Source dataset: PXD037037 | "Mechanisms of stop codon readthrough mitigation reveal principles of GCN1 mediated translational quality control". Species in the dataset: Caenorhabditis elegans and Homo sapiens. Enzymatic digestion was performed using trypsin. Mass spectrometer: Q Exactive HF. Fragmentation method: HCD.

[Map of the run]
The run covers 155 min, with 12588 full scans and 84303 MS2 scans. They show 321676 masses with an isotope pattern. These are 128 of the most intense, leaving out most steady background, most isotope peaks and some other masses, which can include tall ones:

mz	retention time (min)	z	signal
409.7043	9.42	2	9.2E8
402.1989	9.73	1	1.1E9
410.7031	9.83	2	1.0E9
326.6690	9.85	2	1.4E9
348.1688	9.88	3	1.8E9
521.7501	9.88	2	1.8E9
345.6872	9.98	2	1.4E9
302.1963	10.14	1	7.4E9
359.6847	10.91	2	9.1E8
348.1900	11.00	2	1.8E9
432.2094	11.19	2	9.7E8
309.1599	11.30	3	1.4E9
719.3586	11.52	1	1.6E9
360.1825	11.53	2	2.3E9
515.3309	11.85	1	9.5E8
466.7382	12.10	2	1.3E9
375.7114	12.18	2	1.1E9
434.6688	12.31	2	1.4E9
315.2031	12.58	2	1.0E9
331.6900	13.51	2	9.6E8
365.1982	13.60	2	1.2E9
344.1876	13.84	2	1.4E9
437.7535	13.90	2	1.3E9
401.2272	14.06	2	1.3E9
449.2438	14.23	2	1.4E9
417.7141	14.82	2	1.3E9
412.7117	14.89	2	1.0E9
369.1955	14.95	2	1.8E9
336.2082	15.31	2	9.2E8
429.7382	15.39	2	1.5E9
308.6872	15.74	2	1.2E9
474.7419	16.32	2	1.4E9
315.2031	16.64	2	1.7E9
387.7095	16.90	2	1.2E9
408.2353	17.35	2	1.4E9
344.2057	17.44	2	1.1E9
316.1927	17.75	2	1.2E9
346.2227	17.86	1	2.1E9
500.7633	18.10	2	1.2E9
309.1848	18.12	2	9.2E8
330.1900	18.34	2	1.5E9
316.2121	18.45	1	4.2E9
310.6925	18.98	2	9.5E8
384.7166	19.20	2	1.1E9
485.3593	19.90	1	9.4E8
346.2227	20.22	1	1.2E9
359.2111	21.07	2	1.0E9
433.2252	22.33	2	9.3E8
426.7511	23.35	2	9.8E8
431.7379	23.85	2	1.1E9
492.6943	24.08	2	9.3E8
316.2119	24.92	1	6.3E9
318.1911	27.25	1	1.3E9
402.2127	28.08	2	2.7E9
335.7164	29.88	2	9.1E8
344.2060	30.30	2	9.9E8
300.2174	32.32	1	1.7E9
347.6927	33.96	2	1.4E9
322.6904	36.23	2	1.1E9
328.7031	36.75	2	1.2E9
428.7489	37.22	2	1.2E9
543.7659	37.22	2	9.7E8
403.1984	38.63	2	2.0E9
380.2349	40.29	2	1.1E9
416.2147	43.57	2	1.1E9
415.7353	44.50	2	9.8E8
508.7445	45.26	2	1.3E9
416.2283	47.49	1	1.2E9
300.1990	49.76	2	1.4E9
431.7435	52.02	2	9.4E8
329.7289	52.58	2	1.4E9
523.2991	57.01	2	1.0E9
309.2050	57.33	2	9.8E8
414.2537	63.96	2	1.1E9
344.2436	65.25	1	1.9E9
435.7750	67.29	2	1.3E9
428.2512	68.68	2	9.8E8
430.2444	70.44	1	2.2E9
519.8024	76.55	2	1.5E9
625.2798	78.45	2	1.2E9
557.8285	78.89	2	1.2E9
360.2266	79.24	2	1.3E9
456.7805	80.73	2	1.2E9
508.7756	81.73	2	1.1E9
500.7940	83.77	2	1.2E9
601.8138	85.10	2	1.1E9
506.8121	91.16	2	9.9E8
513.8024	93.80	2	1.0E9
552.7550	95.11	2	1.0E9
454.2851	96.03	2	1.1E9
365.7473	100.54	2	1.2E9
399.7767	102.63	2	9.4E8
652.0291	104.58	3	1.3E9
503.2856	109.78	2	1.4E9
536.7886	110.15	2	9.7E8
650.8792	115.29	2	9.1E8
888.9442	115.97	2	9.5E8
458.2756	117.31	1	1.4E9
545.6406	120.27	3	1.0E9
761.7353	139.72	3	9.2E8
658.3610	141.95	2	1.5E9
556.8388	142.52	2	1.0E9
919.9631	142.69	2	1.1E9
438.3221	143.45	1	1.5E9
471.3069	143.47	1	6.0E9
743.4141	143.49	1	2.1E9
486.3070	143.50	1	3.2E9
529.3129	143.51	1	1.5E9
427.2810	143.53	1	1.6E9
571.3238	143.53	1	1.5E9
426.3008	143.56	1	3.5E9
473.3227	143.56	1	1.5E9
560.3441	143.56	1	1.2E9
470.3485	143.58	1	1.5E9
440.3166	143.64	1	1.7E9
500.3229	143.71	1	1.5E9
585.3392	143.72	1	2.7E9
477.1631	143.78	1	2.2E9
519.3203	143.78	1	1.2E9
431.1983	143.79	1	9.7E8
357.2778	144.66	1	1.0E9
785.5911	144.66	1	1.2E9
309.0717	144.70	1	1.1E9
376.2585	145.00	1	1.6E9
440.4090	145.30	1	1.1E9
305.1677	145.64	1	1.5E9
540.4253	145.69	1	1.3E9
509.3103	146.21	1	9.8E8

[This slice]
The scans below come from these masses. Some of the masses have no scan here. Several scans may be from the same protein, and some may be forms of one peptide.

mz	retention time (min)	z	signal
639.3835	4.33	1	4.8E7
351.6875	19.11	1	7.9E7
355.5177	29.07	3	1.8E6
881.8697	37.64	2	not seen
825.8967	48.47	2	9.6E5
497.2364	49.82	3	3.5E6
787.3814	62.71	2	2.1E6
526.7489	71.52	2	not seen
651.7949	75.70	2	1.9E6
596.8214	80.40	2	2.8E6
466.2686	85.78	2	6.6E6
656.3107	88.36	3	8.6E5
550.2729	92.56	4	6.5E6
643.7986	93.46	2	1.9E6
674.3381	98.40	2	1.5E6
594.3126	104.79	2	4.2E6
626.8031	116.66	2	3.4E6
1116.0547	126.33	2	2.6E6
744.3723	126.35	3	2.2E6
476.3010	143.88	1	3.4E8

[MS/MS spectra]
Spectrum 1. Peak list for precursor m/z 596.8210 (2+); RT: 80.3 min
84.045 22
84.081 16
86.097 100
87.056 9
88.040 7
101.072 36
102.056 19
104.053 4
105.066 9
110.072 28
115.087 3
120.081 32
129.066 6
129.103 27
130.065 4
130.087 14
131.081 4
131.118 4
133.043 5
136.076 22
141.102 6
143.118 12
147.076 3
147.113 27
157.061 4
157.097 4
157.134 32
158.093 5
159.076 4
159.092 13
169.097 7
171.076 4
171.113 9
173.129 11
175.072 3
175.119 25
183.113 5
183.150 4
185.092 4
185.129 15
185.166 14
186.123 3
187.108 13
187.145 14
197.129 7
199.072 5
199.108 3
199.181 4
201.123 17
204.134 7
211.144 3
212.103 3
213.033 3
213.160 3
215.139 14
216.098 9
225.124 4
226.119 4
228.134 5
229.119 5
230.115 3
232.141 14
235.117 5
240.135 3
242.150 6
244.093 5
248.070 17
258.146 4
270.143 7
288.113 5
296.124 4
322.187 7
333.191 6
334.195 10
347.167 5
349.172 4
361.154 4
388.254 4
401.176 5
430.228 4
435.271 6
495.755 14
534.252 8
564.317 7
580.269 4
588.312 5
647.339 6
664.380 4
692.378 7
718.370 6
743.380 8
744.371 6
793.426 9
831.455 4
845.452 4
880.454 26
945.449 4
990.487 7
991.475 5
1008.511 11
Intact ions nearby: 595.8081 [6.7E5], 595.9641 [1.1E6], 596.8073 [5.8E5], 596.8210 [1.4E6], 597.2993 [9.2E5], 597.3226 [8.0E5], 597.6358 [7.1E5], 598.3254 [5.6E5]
Labelled peaks: 86.097 [immonium L/I], 101.072 [immonium Q], 120.081 [immonium F], 157.134 [a2], 880.454 [y7], 175.119 [y1], 84.045 [immonium E-18], 102.056 [immonium E], 185.129 [b2], 495.755 [y8-18^2+], 1008.511 [y8], 793.426 [y6], 322.187 [y2], 692.378 [y5], 564.317 [y4], 990.487 [y8-18], 435.271 [y3], 158.093 [y1-17], 991.475 [y8-17], 588.312 [prec-17^2+], 430.228 [internal-LQST]
Candidate peptides:
1) ALQSTQELFR - 0.99
Protein: Alpha-1,6-mannosyl-glycoprotein 2-beta-N-acetylglucosaminyltransferase (mgat2, Q9NGK7)

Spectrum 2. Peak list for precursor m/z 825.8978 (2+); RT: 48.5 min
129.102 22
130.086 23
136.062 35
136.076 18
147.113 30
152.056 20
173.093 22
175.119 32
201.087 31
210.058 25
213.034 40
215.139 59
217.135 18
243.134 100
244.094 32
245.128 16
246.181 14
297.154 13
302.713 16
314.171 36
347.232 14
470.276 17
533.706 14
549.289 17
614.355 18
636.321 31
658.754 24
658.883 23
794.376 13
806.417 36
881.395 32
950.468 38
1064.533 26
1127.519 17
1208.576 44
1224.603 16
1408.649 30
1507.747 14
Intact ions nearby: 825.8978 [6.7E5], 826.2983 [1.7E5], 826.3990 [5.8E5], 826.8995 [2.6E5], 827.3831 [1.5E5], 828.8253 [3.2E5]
Labelled peaks: 243.134 [b2], 215.139 [a2], 1208.576 [y13], 314.171 [b3], 201.087 [internal-EA], 636.321 [y6], 147.113 [y1], 1408.649 [y15], 130.086 [y1-17], 173.093 [internal-EA-28], 129.102 [y1-18], 549.289 [y5], 347.232 [y3], 246.181 [y2]
Candidate peptides:
1) IEAEGSNGSGLSSDTVK - 0.99
Protein: Netrin receptor unc-40 (unc-40, G5EF96)

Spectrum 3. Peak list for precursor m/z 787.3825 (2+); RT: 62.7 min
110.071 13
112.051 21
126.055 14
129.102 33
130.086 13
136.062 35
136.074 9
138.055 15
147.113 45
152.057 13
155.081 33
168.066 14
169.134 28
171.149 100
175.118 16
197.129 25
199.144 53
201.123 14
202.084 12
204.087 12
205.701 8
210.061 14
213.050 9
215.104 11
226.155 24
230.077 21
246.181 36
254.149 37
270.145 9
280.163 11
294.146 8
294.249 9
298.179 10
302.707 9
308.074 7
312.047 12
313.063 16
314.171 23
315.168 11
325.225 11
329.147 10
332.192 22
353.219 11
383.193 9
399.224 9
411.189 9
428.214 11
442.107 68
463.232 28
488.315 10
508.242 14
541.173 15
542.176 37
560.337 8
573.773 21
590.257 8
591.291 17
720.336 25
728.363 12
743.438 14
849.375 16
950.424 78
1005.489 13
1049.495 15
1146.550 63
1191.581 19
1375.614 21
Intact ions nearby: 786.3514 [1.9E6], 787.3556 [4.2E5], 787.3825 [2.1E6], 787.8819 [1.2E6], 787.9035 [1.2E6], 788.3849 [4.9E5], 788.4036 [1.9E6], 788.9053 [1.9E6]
Labelled peaks: 171.149 [a2], 950.424 [y8], 1146.550 [y10], 199.144 [b2], 147.113 [y1], 129.102 [y1-18], 463.232 [y4], 169.134 [internal-PV-28], 720.336 [y6], 197.129 [internal-PV], 314.171 [b3], 332.192 [y3], 230.077 [internal-DN], 573.773 [y10^2+], 1375.614 [y12], 591.291 [y5], 849.375 [y7], 1049.495 [y9], 508.242 [b5-17], 201.123 [y2-17], 130.086 [y1-17], 202.084 [internal-DN-28], 215.104 [internal-VD], 315.168 [y3-17], 428.214 [b4], 329.147 [internal-VDN], 411.189 [b4-17]
Candidate peptides:
1) VVDNPVTEEQMNAK - 0.99
Protein: SH3 domain-containing protein (CELE_F49E2.2, A6ZJ46)

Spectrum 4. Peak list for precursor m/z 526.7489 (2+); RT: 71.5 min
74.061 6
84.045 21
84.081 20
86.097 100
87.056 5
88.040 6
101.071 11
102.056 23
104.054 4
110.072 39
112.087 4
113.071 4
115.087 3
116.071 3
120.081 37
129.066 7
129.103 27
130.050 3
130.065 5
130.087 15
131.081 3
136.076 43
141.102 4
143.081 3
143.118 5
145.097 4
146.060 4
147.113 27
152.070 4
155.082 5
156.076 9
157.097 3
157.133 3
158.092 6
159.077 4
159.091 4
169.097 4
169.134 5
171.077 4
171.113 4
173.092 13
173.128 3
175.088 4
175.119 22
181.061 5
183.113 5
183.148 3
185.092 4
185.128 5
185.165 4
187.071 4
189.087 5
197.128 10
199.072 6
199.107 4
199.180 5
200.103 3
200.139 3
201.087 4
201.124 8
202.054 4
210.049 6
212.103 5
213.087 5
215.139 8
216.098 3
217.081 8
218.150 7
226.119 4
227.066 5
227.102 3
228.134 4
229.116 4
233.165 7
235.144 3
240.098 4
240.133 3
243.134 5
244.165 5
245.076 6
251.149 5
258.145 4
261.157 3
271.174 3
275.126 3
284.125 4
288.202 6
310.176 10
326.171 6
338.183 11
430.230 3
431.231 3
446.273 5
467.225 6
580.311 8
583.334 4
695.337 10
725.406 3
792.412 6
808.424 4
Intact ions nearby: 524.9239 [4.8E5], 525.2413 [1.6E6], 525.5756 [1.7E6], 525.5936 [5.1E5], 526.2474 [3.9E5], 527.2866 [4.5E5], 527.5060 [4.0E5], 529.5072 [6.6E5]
Labelled peaks: 86.097 [immonium L/I], 136.076 [immonium Y], 102.056 [a1], 175.119 [y1], 84.045 [immonium E-18], 338.183 [y2], 695.337 [y5], 580.311 [y4], 217.081 [a2], 88.040 [immonium D], 467.225 [y3], 245.076 [b2], 158.092 [y1-17], 227.066 [b2-18], 112.087 [immonium R-17], 808.424 [y6]
Candidate peptides:
1) EDIDLEYR - 0.99
Protein: NFX1-type zinc finger-containing protein 1 homolog (znfx-1, E9P860)

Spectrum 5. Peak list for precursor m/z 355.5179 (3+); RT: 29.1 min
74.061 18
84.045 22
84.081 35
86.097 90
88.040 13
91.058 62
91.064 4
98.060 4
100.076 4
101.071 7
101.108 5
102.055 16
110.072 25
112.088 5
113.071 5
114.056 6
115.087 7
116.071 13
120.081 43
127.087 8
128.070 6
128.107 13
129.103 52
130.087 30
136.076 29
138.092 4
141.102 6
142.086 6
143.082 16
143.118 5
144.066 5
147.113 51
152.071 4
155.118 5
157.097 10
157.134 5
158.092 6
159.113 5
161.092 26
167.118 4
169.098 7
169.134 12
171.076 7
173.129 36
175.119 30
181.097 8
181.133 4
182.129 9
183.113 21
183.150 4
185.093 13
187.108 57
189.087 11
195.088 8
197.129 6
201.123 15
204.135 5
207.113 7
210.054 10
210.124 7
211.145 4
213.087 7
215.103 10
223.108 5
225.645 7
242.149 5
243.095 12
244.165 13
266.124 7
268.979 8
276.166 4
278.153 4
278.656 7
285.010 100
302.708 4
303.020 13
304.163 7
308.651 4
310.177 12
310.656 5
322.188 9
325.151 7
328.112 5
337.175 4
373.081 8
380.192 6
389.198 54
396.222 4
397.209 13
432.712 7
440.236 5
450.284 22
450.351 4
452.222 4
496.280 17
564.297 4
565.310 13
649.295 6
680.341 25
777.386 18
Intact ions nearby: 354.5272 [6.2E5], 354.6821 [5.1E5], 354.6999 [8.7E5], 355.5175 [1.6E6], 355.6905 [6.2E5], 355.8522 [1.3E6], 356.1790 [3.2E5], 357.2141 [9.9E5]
Labelled peaks: 389.198 [y6^2+], 129.103 [y1-18], 147.113 [y1], 120.081 [immonium F], 173.129 [a2], 84.081 [immonium K-17], 130.087 [y1-17], 680.341 [y5], 450.284 [y3], 183.113 [b2-18], 777.386 [y6], 74.061 [y1^2+], 201.123 [b2], 88.040 [immonium D], 565.310 [y4], 225.645 [y3^2+], 432.712 [y7^2+], 380.192 [y6-18^2+], 101.108 [immonium K], 328.112 [internal-PDD], 112.088 [immonium R-17]
Candidate peptides:
1) VTSPDDFRK - 0.99
Protein: Low molecular weight phosphotyrosine protein phosphatase (CELE_Y94H6A.7, A7WK41)

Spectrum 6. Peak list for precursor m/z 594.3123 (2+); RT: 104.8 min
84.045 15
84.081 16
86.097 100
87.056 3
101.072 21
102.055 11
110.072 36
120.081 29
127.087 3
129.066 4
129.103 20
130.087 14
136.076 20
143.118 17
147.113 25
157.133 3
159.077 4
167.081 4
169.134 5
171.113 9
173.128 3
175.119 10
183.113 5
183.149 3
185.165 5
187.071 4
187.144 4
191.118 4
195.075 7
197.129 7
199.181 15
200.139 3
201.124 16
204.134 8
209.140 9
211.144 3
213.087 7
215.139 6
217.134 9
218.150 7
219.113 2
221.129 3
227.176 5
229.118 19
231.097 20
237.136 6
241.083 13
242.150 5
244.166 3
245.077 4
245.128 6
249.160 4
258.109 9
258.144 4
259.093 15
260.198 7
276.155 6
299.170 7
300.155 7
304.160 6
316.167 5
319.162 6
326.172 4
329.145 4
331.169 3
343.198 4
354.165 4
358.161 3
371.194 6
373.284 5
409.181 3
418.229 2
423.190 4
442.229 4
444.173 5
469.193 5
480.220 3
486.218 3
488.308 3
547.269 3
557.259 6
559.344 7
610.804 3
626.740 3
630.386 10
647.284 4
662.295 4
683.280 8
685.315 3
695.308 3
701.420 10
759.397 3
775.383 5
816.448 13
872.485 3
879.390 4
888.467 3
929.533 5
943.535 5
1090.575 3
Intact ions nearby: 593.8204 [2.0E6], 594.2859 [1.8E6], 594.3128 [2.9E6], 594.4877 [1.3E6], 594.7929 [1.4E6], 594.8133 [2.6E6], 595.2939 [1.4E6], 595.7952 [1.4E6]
Labelled peaks: 86.097 [immonium L/I], 147.113 [y1], 231.097 [a2], 129.103 [y1-18], 84.081 [immonium K-17], 259.093 [b2], 84.045 [immonium E-18], 130.087 [y1-17], 241.083 [b2-18], 816.448 [y8], 102.055 [a1], 701.420 [y7], 630.386 [y6], 258.109 [internal-DAA], 300.155 [internal-LDA], 260.198 [y2], 559.344 [y5], 371.194 [internal-LDAA], 469.193 [b4-18], 929.533 [y9], 373.284 [y3], 329.145 [internal-DAAA], 354.165 [b3-18], 488.308 [y4], 358.161 [internal-ELD]
Candidate peptides:
1) EELDAAADLIK - 0.99
Protein: Cell division cycle 5-like protein (cdc-5l, G5EFC4)

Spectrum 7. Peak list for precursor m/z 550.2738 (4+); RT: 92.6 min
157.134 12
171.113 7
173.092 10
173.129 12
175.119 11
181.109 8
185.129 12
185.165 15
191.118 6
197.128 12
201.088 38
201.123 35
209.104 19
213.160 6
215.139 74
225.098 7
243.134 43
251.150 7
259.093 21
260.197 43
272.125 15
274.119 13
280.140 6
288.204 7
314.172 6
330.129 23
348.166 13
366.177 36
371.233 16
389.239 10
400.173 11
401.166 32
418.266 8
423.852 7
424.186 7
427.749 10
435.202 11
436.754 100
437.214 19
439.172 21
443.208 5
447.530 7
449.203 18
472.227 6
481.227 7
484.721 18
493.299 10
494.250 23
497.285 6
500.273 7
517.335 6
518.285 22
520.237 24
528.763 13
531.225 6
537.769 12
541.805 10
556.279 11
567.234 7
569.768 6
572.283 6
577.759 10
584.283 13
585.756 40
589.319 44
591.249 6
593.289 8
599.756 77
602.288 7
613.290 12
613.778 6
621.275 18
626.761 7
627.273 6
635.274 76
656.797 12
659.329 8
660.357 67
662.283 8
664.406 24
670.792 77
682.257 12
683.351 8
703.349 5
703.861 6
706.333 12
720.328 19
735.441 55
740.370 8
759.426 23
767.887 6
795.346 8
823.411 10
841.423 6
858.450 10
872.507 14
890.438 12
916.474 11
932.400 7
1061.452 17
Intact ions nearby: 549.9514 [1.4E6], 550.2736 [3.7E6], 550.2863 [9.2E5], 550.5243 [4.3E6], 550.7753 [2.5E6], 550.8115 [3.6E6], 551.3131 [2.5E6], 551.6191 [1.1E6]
Labelled peaks: 670.792 [b11^2+], 599.756 [b9^2+], 635.274 [b10^2+], 660.357 [y6], 589.319 [y5], 260.197 [y2], 401.166 [internal-AAEE], 330.129 [internal-AEE], 759.426 [y7], 518.285 [y4], 439.172 [b3], 720.328 [b12^2+], 1061.452 [b8], 371.233 [y3-18], 272.125 [internal-AAE], 274.119 [a2], 682.257 [b5], 400.173 [b9^3+], 389.239 [y3], 662.283 [b11-17^2+], 795.346 [b6], 424.186 [b10^3+ isotope], 500.273 [y4-18], 626.761 [b10-17^2+], 423.852 [b10^3+], 567.234 [b4], 932.400 [b7], 447.530 [b11^3+], 531.225 [b8^2+], 280.140 [internal-HAA]
Candidate peptides:
1) DWHQDLHEHAAVVAAEEIK - 0.99
Protein: SH3 domain-containing protein (CELE_F49E2.2, A6ZJ46)
Likely co-fragmented peptide: DIHAFVGTLK (2+, m/z 550.81): 366.177 [b3], 418.266 [y4], 437.214 [b4], 517.335 [y5], 584.283 [b5], 664.406 [y6], 683.351 [b6], 735.441 [y7], 740.370 [b7], 841.423 [b8]

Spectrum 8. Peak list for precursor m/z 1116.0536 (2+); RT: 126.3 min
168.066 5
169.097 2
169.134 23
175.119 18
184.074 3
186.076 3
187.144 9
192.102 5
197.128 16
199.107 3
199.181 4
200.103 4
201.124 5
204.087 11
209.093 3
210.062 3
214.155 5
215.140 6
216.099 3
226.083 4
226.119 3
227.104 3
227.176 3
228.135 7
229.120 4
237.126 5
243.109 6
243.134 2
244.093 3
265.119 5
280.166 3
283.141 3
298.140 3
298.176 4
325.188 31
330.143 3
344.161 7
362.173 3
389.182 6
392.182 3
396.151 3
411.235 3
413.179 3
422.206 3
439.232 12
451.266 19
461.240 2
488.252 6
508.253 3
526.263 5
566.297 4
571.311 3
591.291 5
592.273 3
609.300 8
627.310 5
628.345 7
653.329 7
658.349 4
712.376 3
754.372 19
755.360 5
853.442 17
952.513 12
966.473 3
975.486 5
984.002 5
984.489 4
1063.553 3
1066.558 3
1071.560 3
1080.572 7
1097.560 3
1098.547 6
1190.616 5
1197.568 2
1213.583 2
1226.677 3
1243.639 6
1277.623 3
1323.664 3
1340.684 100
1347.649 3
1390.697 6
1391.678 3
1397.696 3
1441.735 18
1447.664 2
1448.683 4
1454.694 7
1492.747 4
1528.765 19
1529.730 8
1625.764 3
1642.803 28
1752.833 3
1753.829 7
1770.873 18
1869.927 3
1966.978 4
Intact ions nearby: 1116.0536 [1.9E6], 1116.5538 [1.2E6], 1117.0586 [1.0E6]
Labelled peaks: 1340.684 [y11], 325.188 [internal-PVQ], 1642.803 [y14], 169.134 [internal-PV-28], 451.266 [y3], 1528.765 [y13], 754.372 [y6], 175.119 [y1], 1441.735 [y12], 1770.873 [y15], 853.442 [y7], 197.128 [internal-PV], 952.513 [y8], 439.232 [internal-PVQN], 344.161 [b3-18], 1080.572 [y9], 653.329 [y5], 1753.829 [y15-17], 228.135 [internal-VQ], 243.109 [internal-QN], 1243.639 [y10], 488.252 [internal-PYQV], 389.182 [internal-PYQ], 975.486 [y17-17^2+], 984.002 [y17^2+], 237.126 [a2], 265.119 [b2], 201.124 [internal-VT], 627.310 [internal-PVQNST], 526.263 [internal-PVQNS], 1966.978 [y17], 298.176 [internal-TPV], 566.297 [y4], 1323.664 [y11-17], 330.143 [internal-QNS], 1869.927 [y16], 392.182 [internal-DYI], 1625.764 [y14-17], 199.107 [internal-TP], 1063.553 [y9-17], 362.173 [b3], 280.166 [internal-TPV-18], 461.240 [b4]
Candidate peptides:
1) YTPVQNSTPYQVVTSDYIR - 0.99
Protein: SH3 domain-containing protein (CELE_F49E2.2, A6ZJ46)

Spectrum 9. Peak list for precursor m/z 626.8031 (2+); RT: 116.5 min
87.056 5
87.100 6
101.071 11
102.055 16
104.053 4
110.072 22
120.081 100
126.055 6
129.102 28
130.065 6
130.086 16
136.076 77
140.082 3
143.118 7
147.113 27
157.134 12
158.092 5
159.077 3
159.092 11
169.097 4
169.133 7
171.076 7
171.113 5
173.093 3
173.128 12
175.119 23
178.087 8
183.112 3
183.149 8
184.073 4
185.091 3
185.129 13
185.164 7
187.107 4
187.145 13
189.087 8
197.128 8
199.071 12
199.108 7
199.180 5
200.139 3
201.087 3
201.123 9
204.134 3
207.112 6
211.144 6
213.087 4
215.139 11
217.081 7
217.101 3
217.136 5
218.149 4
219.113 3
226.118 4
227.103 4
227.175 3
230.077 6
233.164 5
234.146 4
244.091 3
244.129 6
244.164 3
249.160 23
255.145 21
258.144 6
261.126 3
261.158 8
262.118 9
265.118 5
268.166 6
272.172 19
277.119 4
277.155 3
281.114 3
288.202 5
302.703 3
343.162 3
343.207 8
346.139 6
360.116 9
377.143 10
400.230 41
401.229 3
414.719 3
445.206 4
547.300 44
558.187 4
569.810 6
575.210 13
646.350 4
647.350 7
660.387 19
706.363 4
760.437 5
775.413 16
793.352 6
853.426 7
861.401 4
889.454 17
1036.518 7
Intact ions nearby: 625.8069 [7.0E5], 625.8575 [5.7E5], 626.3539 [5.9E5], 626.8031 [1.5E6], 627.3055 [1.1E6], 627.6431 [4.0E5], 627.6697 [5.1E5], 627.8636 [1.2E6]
Labelled peaks: 120.081 [immonium F], 547.300 [y5], 400.230 [y4], 175.119 [y1], 255.145 [y2-17], 272.172 [y2], 660.387 [y6], 889.454 [y8], 775.413 [y7], 102.055 [a1], 575.210 [b5-18], 199.071 [b2-18], 377.143 [internal-FND], 189.087 [a2], 343.207 [y3], 217.081 [b2], 1036.518 [y9], 346.139 [b3-18], 87.056 [immonium N], 158.092 [y1-17], 226.118 [internal-GAP], 343.162 [internal-NDL]
Candidate peptides:
1) ESFNDLFGAPR - 0.99
Protein: Probable rRNA-processing protein EBP2 homolog (C18A3.3, Q09958)

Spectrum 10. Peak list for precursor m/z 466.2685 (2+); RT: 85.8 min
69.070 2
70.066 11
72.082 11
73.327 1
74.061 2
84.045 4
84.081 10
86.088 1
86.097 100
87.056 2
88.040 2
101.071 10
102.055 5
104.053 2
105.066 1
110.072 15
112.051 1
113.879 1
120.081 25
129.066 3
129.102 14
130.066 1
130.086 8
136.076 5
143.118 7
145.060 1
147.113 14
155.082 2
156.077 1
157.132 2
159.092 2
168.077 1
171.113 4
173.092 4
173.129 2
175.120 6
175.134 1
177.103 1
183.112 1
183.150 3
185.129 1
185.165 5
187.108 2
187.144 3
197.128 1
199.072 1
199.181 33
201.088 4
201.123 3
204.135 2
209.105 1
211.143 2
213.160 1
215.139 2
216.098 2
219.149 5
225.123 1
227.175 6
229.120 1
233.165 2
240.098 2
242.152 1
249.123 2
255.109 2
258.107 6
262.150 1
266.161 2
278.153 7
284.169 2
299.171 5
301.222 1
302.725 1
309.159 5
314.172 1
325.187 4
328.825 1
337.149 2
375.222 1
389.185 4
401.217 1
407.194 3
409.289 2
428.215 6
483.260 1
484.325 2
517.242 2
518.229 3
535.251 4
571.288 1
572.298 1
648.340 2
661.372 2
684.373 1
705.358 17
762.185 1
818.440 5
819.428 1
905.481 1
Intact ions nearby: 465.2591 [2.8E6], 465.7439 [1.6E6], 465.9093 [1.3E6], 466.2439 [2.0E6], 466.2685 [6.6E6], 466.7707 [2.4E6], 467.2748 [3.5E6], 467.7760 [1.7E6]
Labelled peaks: 86.097 [immonium L/I], 199.181 [a2], 705.358 [y6], 129.102 [y1-18], 147.113 [y1], 101.071 [immonium Q], 84.081 [immonium K-17], 130.086 [y1-17], 143.118 [internal-LG-28], 278.153 [y2], 428.215 [internal-GIQE], 227.175 [b2], 258.107 [internal-QE], 299.171 [internal-GIQ], 102.055 [immonium E], 818.440 [y7], 84.045 [immonium E-18], 171.113 [internal-LG], 535.251 [y4], 389.185 [y3-18], 407.194 [y3], 518.229 [y4-17], 517.242 [y4-18], 104.053 [immonium M], 648.340 [y5], 240.098 [internal-QE-18], 242.152 [internal-IQ], 401.217 [y7-17^2+]
Candidate peptides:
1) LLGIQEMK - 0.99
Protein: Probable rRNA-processing protein EBP2 homolog (C18A3.3, Q09958)

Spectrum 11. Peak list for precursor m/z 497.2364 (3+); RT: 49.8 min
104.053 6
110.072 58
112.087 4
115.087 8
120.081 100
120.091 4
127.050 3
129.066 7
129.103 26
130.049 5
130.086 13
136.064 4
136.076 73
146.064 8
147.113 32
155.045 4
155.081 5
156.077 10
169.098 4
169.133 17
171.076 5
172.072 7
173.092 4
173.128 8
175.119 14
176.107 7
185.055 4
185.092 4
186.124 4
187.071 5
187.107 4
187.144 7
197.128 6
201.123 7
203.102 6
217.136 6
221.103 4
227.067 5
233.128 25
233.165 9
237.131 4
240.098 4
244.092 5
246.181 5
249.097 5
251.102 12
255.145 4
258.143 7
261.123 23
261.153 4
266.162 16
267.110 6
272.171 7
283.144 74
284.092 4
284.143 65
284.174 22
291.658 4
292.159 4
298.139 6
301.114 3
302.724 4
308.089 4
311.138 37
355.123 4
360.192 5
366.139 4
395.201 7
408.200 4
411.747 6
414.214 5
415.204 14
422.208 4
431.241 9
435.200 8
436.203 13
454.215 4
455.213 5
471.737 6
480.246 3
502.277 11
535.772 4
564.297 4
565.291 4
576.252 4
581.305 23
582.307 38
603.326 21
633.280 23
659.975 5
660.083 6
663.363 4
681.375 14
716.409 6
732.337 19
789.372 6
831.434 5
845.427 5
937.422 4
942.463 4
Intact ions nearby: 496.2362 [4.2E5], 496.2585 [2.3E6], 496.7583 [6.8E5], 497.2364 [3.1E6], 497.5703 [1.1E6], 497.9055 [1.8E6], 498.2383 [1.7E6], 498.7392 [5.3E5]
Labelled peaks: 120.081 [immonium F], 110.072 [immonium H], 147.113 [y1], 129.103 [y1-18], 284.174 [y2], 603.326 [y5], 266.162 [y2-18], 130.086 [y1-17], 502.277 [y4], 431.241 [y3], 172.072 [b2], 471.737 [y8-17^2+], 716.409 [y6], 414.214 [y3-17], 831.434 [y7], 155.045 [b2-17], 535.772 [y9-18^2+], 942.463 [y8-17], 480.246 [y8^2+], 301.114 [b3]
Candidate peptides:
1) NGETEQDITAFHK - 0.99
Protein: SH3 domain-containing protein (CELE_F49E2.2, A6ZJ46)

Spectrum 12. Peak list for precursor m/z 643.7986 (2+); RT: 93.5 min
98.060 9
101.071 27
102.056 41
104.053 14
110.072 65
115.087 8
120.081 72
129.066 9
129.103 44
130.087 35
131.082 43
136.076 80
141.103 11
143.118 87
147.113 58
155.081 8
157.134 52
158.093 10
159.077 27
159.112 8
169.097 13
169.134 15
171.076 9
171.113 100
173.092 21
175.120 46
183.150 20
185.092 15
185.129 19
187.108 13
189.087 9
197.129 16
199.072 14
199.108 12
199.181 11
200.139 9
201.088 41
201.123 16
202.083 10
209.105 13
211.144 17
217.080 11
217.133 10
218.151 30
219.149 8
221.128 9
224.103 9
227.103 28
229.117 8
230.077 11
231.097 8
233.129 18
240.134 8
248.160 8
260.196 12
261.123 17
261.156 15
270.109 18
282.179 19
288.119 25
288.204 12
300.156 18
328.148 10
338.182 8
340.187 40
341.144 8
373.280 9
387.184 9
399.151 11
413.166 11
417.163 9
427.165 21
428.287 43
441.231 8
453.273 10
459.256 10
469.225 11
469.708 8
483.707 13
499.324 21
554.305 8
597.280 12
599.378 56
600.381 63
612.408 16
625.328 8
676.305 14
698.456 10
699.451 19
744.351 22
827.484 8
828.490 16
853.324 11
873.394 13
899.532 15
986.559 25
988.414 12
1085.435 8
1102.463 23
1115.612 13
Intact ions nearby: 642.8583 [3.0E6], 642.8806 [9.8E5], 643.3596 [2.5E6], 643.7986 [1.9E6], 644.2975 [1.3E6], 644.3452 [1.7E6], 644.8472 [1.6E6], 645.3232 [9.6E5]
Labelled peaks: 136.076 [immonium Y], 120.081 [immonium F], 157.134 [a2], 175.120 [y1], 102.056 [immonium E], 101.071 [immonium Q], 1102.463 [y8], 744.351 [y5], 185.129 [b2], 104.053 [immonium M], 873.394 [y6], 597.280 [y4], 988.414 [y7], 469.225 [y3], 158.093 [y1-17], 1085.435 [y8-17], 338.182 [y2]
Candidate peptides:
1) ALNDEFQMYR - 0.99
Protein: Cell division cycle 5-like protein (cdc-5l, G5EFC4)
Likely co-fragmented peptide: VAESAEVPEIIK (2+, m/z 642.86): 147.113 [y1], 171.113 [b2], 260.196 [y2], 300.156 [b3], 373.280 [y3], 599.378 [y5], 827.484 [y7]

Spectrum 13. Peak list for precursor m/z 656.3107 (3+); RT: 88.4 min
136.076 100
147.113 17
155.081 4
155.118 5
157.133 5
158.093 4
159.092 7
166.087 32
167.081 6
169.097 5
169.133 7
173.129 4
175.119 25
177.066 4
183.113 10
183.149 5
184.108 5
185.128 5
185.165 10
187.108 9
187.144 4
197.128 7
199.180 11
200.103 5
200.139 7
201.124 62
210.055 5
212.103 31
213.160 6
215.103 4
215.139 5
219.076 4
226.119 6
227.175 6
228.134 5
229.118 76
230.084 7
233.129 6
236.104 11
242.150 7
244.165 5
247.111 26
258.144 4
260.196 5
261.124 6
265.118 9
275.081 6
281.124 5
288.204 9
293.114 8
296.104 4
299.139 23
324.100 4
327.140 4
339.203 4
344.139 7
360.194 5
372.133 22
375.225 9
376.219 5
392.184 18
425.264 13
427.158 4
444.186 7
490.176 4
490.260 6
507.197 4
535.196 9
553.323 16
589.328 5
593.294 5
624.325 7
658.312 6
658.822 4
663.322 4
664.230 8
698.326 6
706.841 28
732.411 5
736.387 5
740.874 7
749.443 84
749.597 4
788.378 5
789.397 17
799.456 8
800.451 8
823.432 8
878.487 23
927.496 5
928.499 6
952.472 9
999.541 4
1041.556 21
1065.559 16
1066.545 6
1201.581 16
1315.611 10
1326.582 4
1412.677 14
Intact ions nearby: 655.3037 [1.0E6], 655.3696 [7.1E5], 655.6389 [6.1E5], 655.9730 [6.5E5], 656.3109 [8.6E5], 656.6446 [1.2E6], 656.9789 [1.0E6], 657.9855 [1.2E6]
Labelled peaks: no assignments
Candidate peptides: none found

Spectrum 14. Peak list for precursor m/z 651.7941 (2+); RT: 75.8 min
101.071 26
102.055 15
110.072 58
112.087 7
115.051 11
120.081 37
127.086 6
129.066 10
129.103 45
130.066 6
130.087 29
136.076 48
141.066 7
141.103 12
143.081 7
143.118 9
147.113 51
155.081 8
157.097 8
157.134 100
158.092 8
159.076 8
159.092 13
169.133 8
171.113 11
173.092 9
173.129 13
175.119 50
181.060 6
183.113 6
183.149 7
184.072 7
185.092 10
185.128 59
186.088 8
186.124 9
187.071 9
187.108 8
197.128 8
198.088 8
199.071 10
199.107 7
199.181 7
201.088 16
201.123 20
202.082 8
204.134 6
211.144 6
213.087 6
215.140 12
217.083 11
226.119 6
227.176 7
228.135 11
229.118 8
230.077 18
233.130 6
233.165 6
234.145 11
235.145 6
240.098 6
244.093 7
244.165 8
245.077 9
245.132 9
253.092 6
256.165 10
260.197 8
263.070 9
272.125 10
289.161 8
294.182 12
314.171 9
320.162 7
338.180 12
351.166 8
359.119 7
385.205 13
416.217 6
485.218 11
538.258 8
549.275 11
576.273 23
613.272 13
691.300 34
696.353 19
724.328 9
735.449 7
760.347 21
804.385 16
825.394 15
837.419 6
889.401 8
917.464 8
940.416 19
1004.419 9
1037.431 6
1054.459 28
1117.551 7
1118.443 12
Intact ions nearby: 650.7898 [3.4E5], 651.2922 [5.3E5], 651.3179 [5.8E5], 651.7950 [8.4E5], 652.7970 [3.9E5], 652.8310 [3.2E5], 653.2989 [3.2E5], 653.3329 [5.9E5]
Relative to scan 12, the neutral mass is about 15.99 Da heavier. The peaks in common include that scan's b2, y1 and y2. Shifted by that mass: scan 12's y3 to 485.218, y4 to 613.272, y5 to 760.347, y6 to 889.401, y7 to 1004.419.
Labelled peaks: 157.134 [a2], 185.128 [b2], 175.119 [y1], 136.076 [immonium Y], 120.081 [immonium F], 1054.459 [y8-64], 101.071 [immonium Q], 760.347 [y5], 940.416 [y7-64], 102.055 [immonium E], 825.394 [y6-64], 613.272 [y4], 338.180 [y2], 1118.443 [y8], 549.275 [y4-64], 485.218 [y3], 1004.419 [y7], 158.092 [y1-17], 889.401 [y6], 359.119 [internal-NDE], 112.087 [immonium R-17]
Candidate peptides:
1) ALNDEFQM[Oxidation]YR - 0.99
Protein: Cell division cycle 5-like protein (cdc-5l, G5EFC4)

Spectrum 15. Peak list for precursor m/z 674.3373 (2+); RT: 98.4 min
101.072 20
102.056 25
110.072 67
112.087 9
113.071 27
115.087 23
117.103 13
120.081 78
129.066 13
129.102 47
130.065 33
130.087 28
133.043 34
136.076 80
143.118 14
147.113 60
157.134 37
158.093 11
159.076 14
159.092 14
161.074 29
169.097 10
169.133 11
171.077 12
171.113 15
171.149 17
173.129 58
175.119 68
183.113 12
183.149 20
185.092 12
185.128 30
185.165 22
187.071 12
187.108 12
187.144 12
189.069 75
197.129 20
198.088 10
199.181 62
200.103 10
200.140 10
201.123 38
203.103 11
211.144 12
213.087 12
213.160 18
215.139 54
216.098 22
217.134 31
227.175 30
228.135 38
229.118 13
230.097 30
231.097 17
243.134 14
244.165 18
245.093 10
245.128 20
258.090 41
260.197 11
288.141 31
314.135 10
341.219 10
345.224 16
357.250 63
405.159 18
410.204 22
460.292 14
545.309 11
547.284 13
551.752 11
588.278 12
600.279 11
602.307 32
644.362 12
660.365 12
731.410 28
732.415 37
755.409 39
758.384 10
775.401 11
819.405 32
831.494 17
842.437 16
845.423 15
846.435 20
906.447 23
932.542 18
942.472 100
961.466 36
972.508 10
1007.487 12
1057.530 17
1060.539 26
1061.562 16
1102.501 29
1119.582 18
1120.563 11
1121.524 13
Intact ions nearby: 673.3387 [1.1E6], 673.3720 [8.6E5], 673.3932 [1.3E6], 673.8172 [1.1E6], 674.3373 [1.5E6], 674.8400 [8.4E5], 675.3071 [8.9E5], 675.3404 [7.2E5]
Labelled peaks: 189.069 [b2], 357.250 [y3], 147.113 [y1], 129.102 [y1-18], 961.466 [y9], 288.141 [b3], 161.074 [a2], 130.087 [y1-17], 1060.539 [y10], 102.056 [immonium E], 846.435 [y8], 644.362 [y6], 260.197 [y2], 775.401 [y7]
Candidate peptides:
1) GMVVDAMTGEPIK - 0.99
Protein: Carboxypeptidase E (egl-21, O17754)
Likely co-fragmented peptide: FPC[Carbamidomethyl]PSGLYYSR (2+, m/z 673.82): 175.119 [y1], 245.128 [b2], 405.159 [b3], 588.278 [y4], 758.384 [y6], 942.472 [y8], 1102.501 [y9]

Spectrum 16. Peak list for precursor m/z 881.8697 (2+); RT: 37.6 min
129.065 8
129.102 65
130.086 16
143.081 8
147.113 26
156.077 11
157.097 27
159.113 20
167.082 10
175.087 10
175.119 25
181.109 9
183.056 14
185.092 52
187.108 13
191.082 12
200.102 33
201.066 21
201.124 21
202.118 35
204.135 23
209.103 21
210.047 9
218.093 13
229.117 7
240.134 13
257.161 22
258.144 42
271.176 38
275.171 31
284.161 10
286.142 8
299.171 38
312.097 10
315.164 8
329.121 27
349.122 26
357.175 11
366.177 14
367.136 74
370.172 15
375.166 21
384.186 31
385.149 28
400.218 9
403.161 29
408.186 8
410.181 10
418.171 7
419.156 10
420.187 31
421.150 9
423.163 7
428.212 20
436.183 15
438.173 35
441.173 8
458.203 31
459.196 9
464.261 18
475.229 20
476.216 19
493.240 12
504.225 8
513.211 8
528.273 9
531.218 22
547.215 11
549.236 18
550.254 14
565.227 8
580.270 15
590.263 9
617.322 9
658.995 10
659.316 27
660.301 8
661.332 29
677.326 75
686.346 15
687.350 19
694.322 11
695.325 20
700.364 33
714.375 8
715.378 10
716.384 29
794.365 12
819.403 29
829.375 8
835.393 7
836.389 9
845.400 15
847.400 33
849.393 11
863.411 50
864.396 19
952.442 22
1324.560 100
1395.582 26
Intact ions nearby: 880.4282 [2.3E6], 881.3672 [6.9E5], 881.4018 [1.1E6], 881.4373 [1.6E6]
Labelled peaks: 1324.560 [y12], 367.136 [b3], 438.173 [b4], 349.122 [b3-18], 1395.582 [y13], 175.119 [y1], 952.442 [y9], 464.261 [y4], 794.365 [y7], 410.181 [a4], 421.150 [b4-17]
Candidate peptides:
1) NDHAPC[Carbamidomethyl]DGTSQDAFAR via the M+1 peak - 0.90
Protein: Carboxypeptidase E (egl-21, O17754)

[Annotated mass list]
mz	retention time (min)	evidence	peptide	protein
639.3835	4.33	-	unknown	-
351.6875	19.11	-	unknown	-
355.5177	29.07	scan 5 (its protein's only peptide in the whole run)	VTSPDDFRK	Low molecular weight phosphotyrosine protein phosphatase (A7WK41) (rests on one peptide)
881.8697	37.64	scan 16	NDHAPC[Carbamidomethyl]DGTSQDAFAR via the M+1 peak	egl-21
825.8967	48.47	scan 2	IEAEGSNGSGLSSDTVK	unc-40
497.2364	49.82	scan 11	NGETEQDITAFHK	SH3 domain-containing protein (A6ZJ46)
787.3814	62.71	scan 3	VVDNPVTEEQMNAK	SH3 domain-containing protein (A6ZJ46)
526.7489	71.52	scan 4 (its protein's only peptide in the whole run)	EDIDLEYR	znfx-1 (rests on one peptide)
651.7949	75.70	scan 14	ALNDEFQM[Oxidation]YR	cdc-5l
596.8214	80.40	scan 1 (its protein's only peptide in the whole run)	ALQSTQELFR	mgat2 (rests on one peptide)
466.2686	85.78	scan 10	LLGIQEMK	C18A3.3
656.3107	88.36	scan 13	unknown	-
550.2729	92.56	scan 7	DWHQDLHEHAAVVAAEEIK	SH3 domain-containing protein (A6ZJ46)
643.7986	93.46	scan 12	ALNDEFQMYR	cdc-5l
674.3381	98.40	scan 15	GMVVDAMTGEPIK	egl-21
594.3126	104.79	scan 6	EELDAAADLIK	cdc-5l
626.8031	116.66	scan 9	ESFNDLFGAPR	C18A3.3
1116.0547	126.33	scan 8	YTPVQNSTPYQVVTSDYIR	SH3 domain-containing protein (A6ZJ46)
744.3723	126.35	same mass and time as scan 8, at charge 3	YTPVQNSTPYQVVTSDYIR	SH3 domain-containing protein (A6ZJ46)
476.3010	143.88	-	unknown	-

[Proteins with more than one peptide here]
- Scans 3, 7, 8 and 11: 4 peptides of SH3 domain-containing protein (CELE_F49E2.2, A6ZJ46). These scans cover residues 197-209, 274-292, 444-462 and 466-479 of its 576 residues.
- Scans 6, 12 and 14: 2 peptides of Cell division cycle 5-like protein (cdc-5l, G5EFC4). These scans cover residues 575-585 and 630-639 of its 755 residues.
- Scans 9 and 10: 2 peptides of Probable rRNA-processing protein EBP2 homolog (C18A3.3, Q09958). These scans cover residues 179-186 and 309-319 of its 340 residues.
- Scans 15 and 16: 2 peptides of Carboxypeptidase E (egl-21, O17754). These scans cover residues 281-296 and 365-377 of its 472 residues.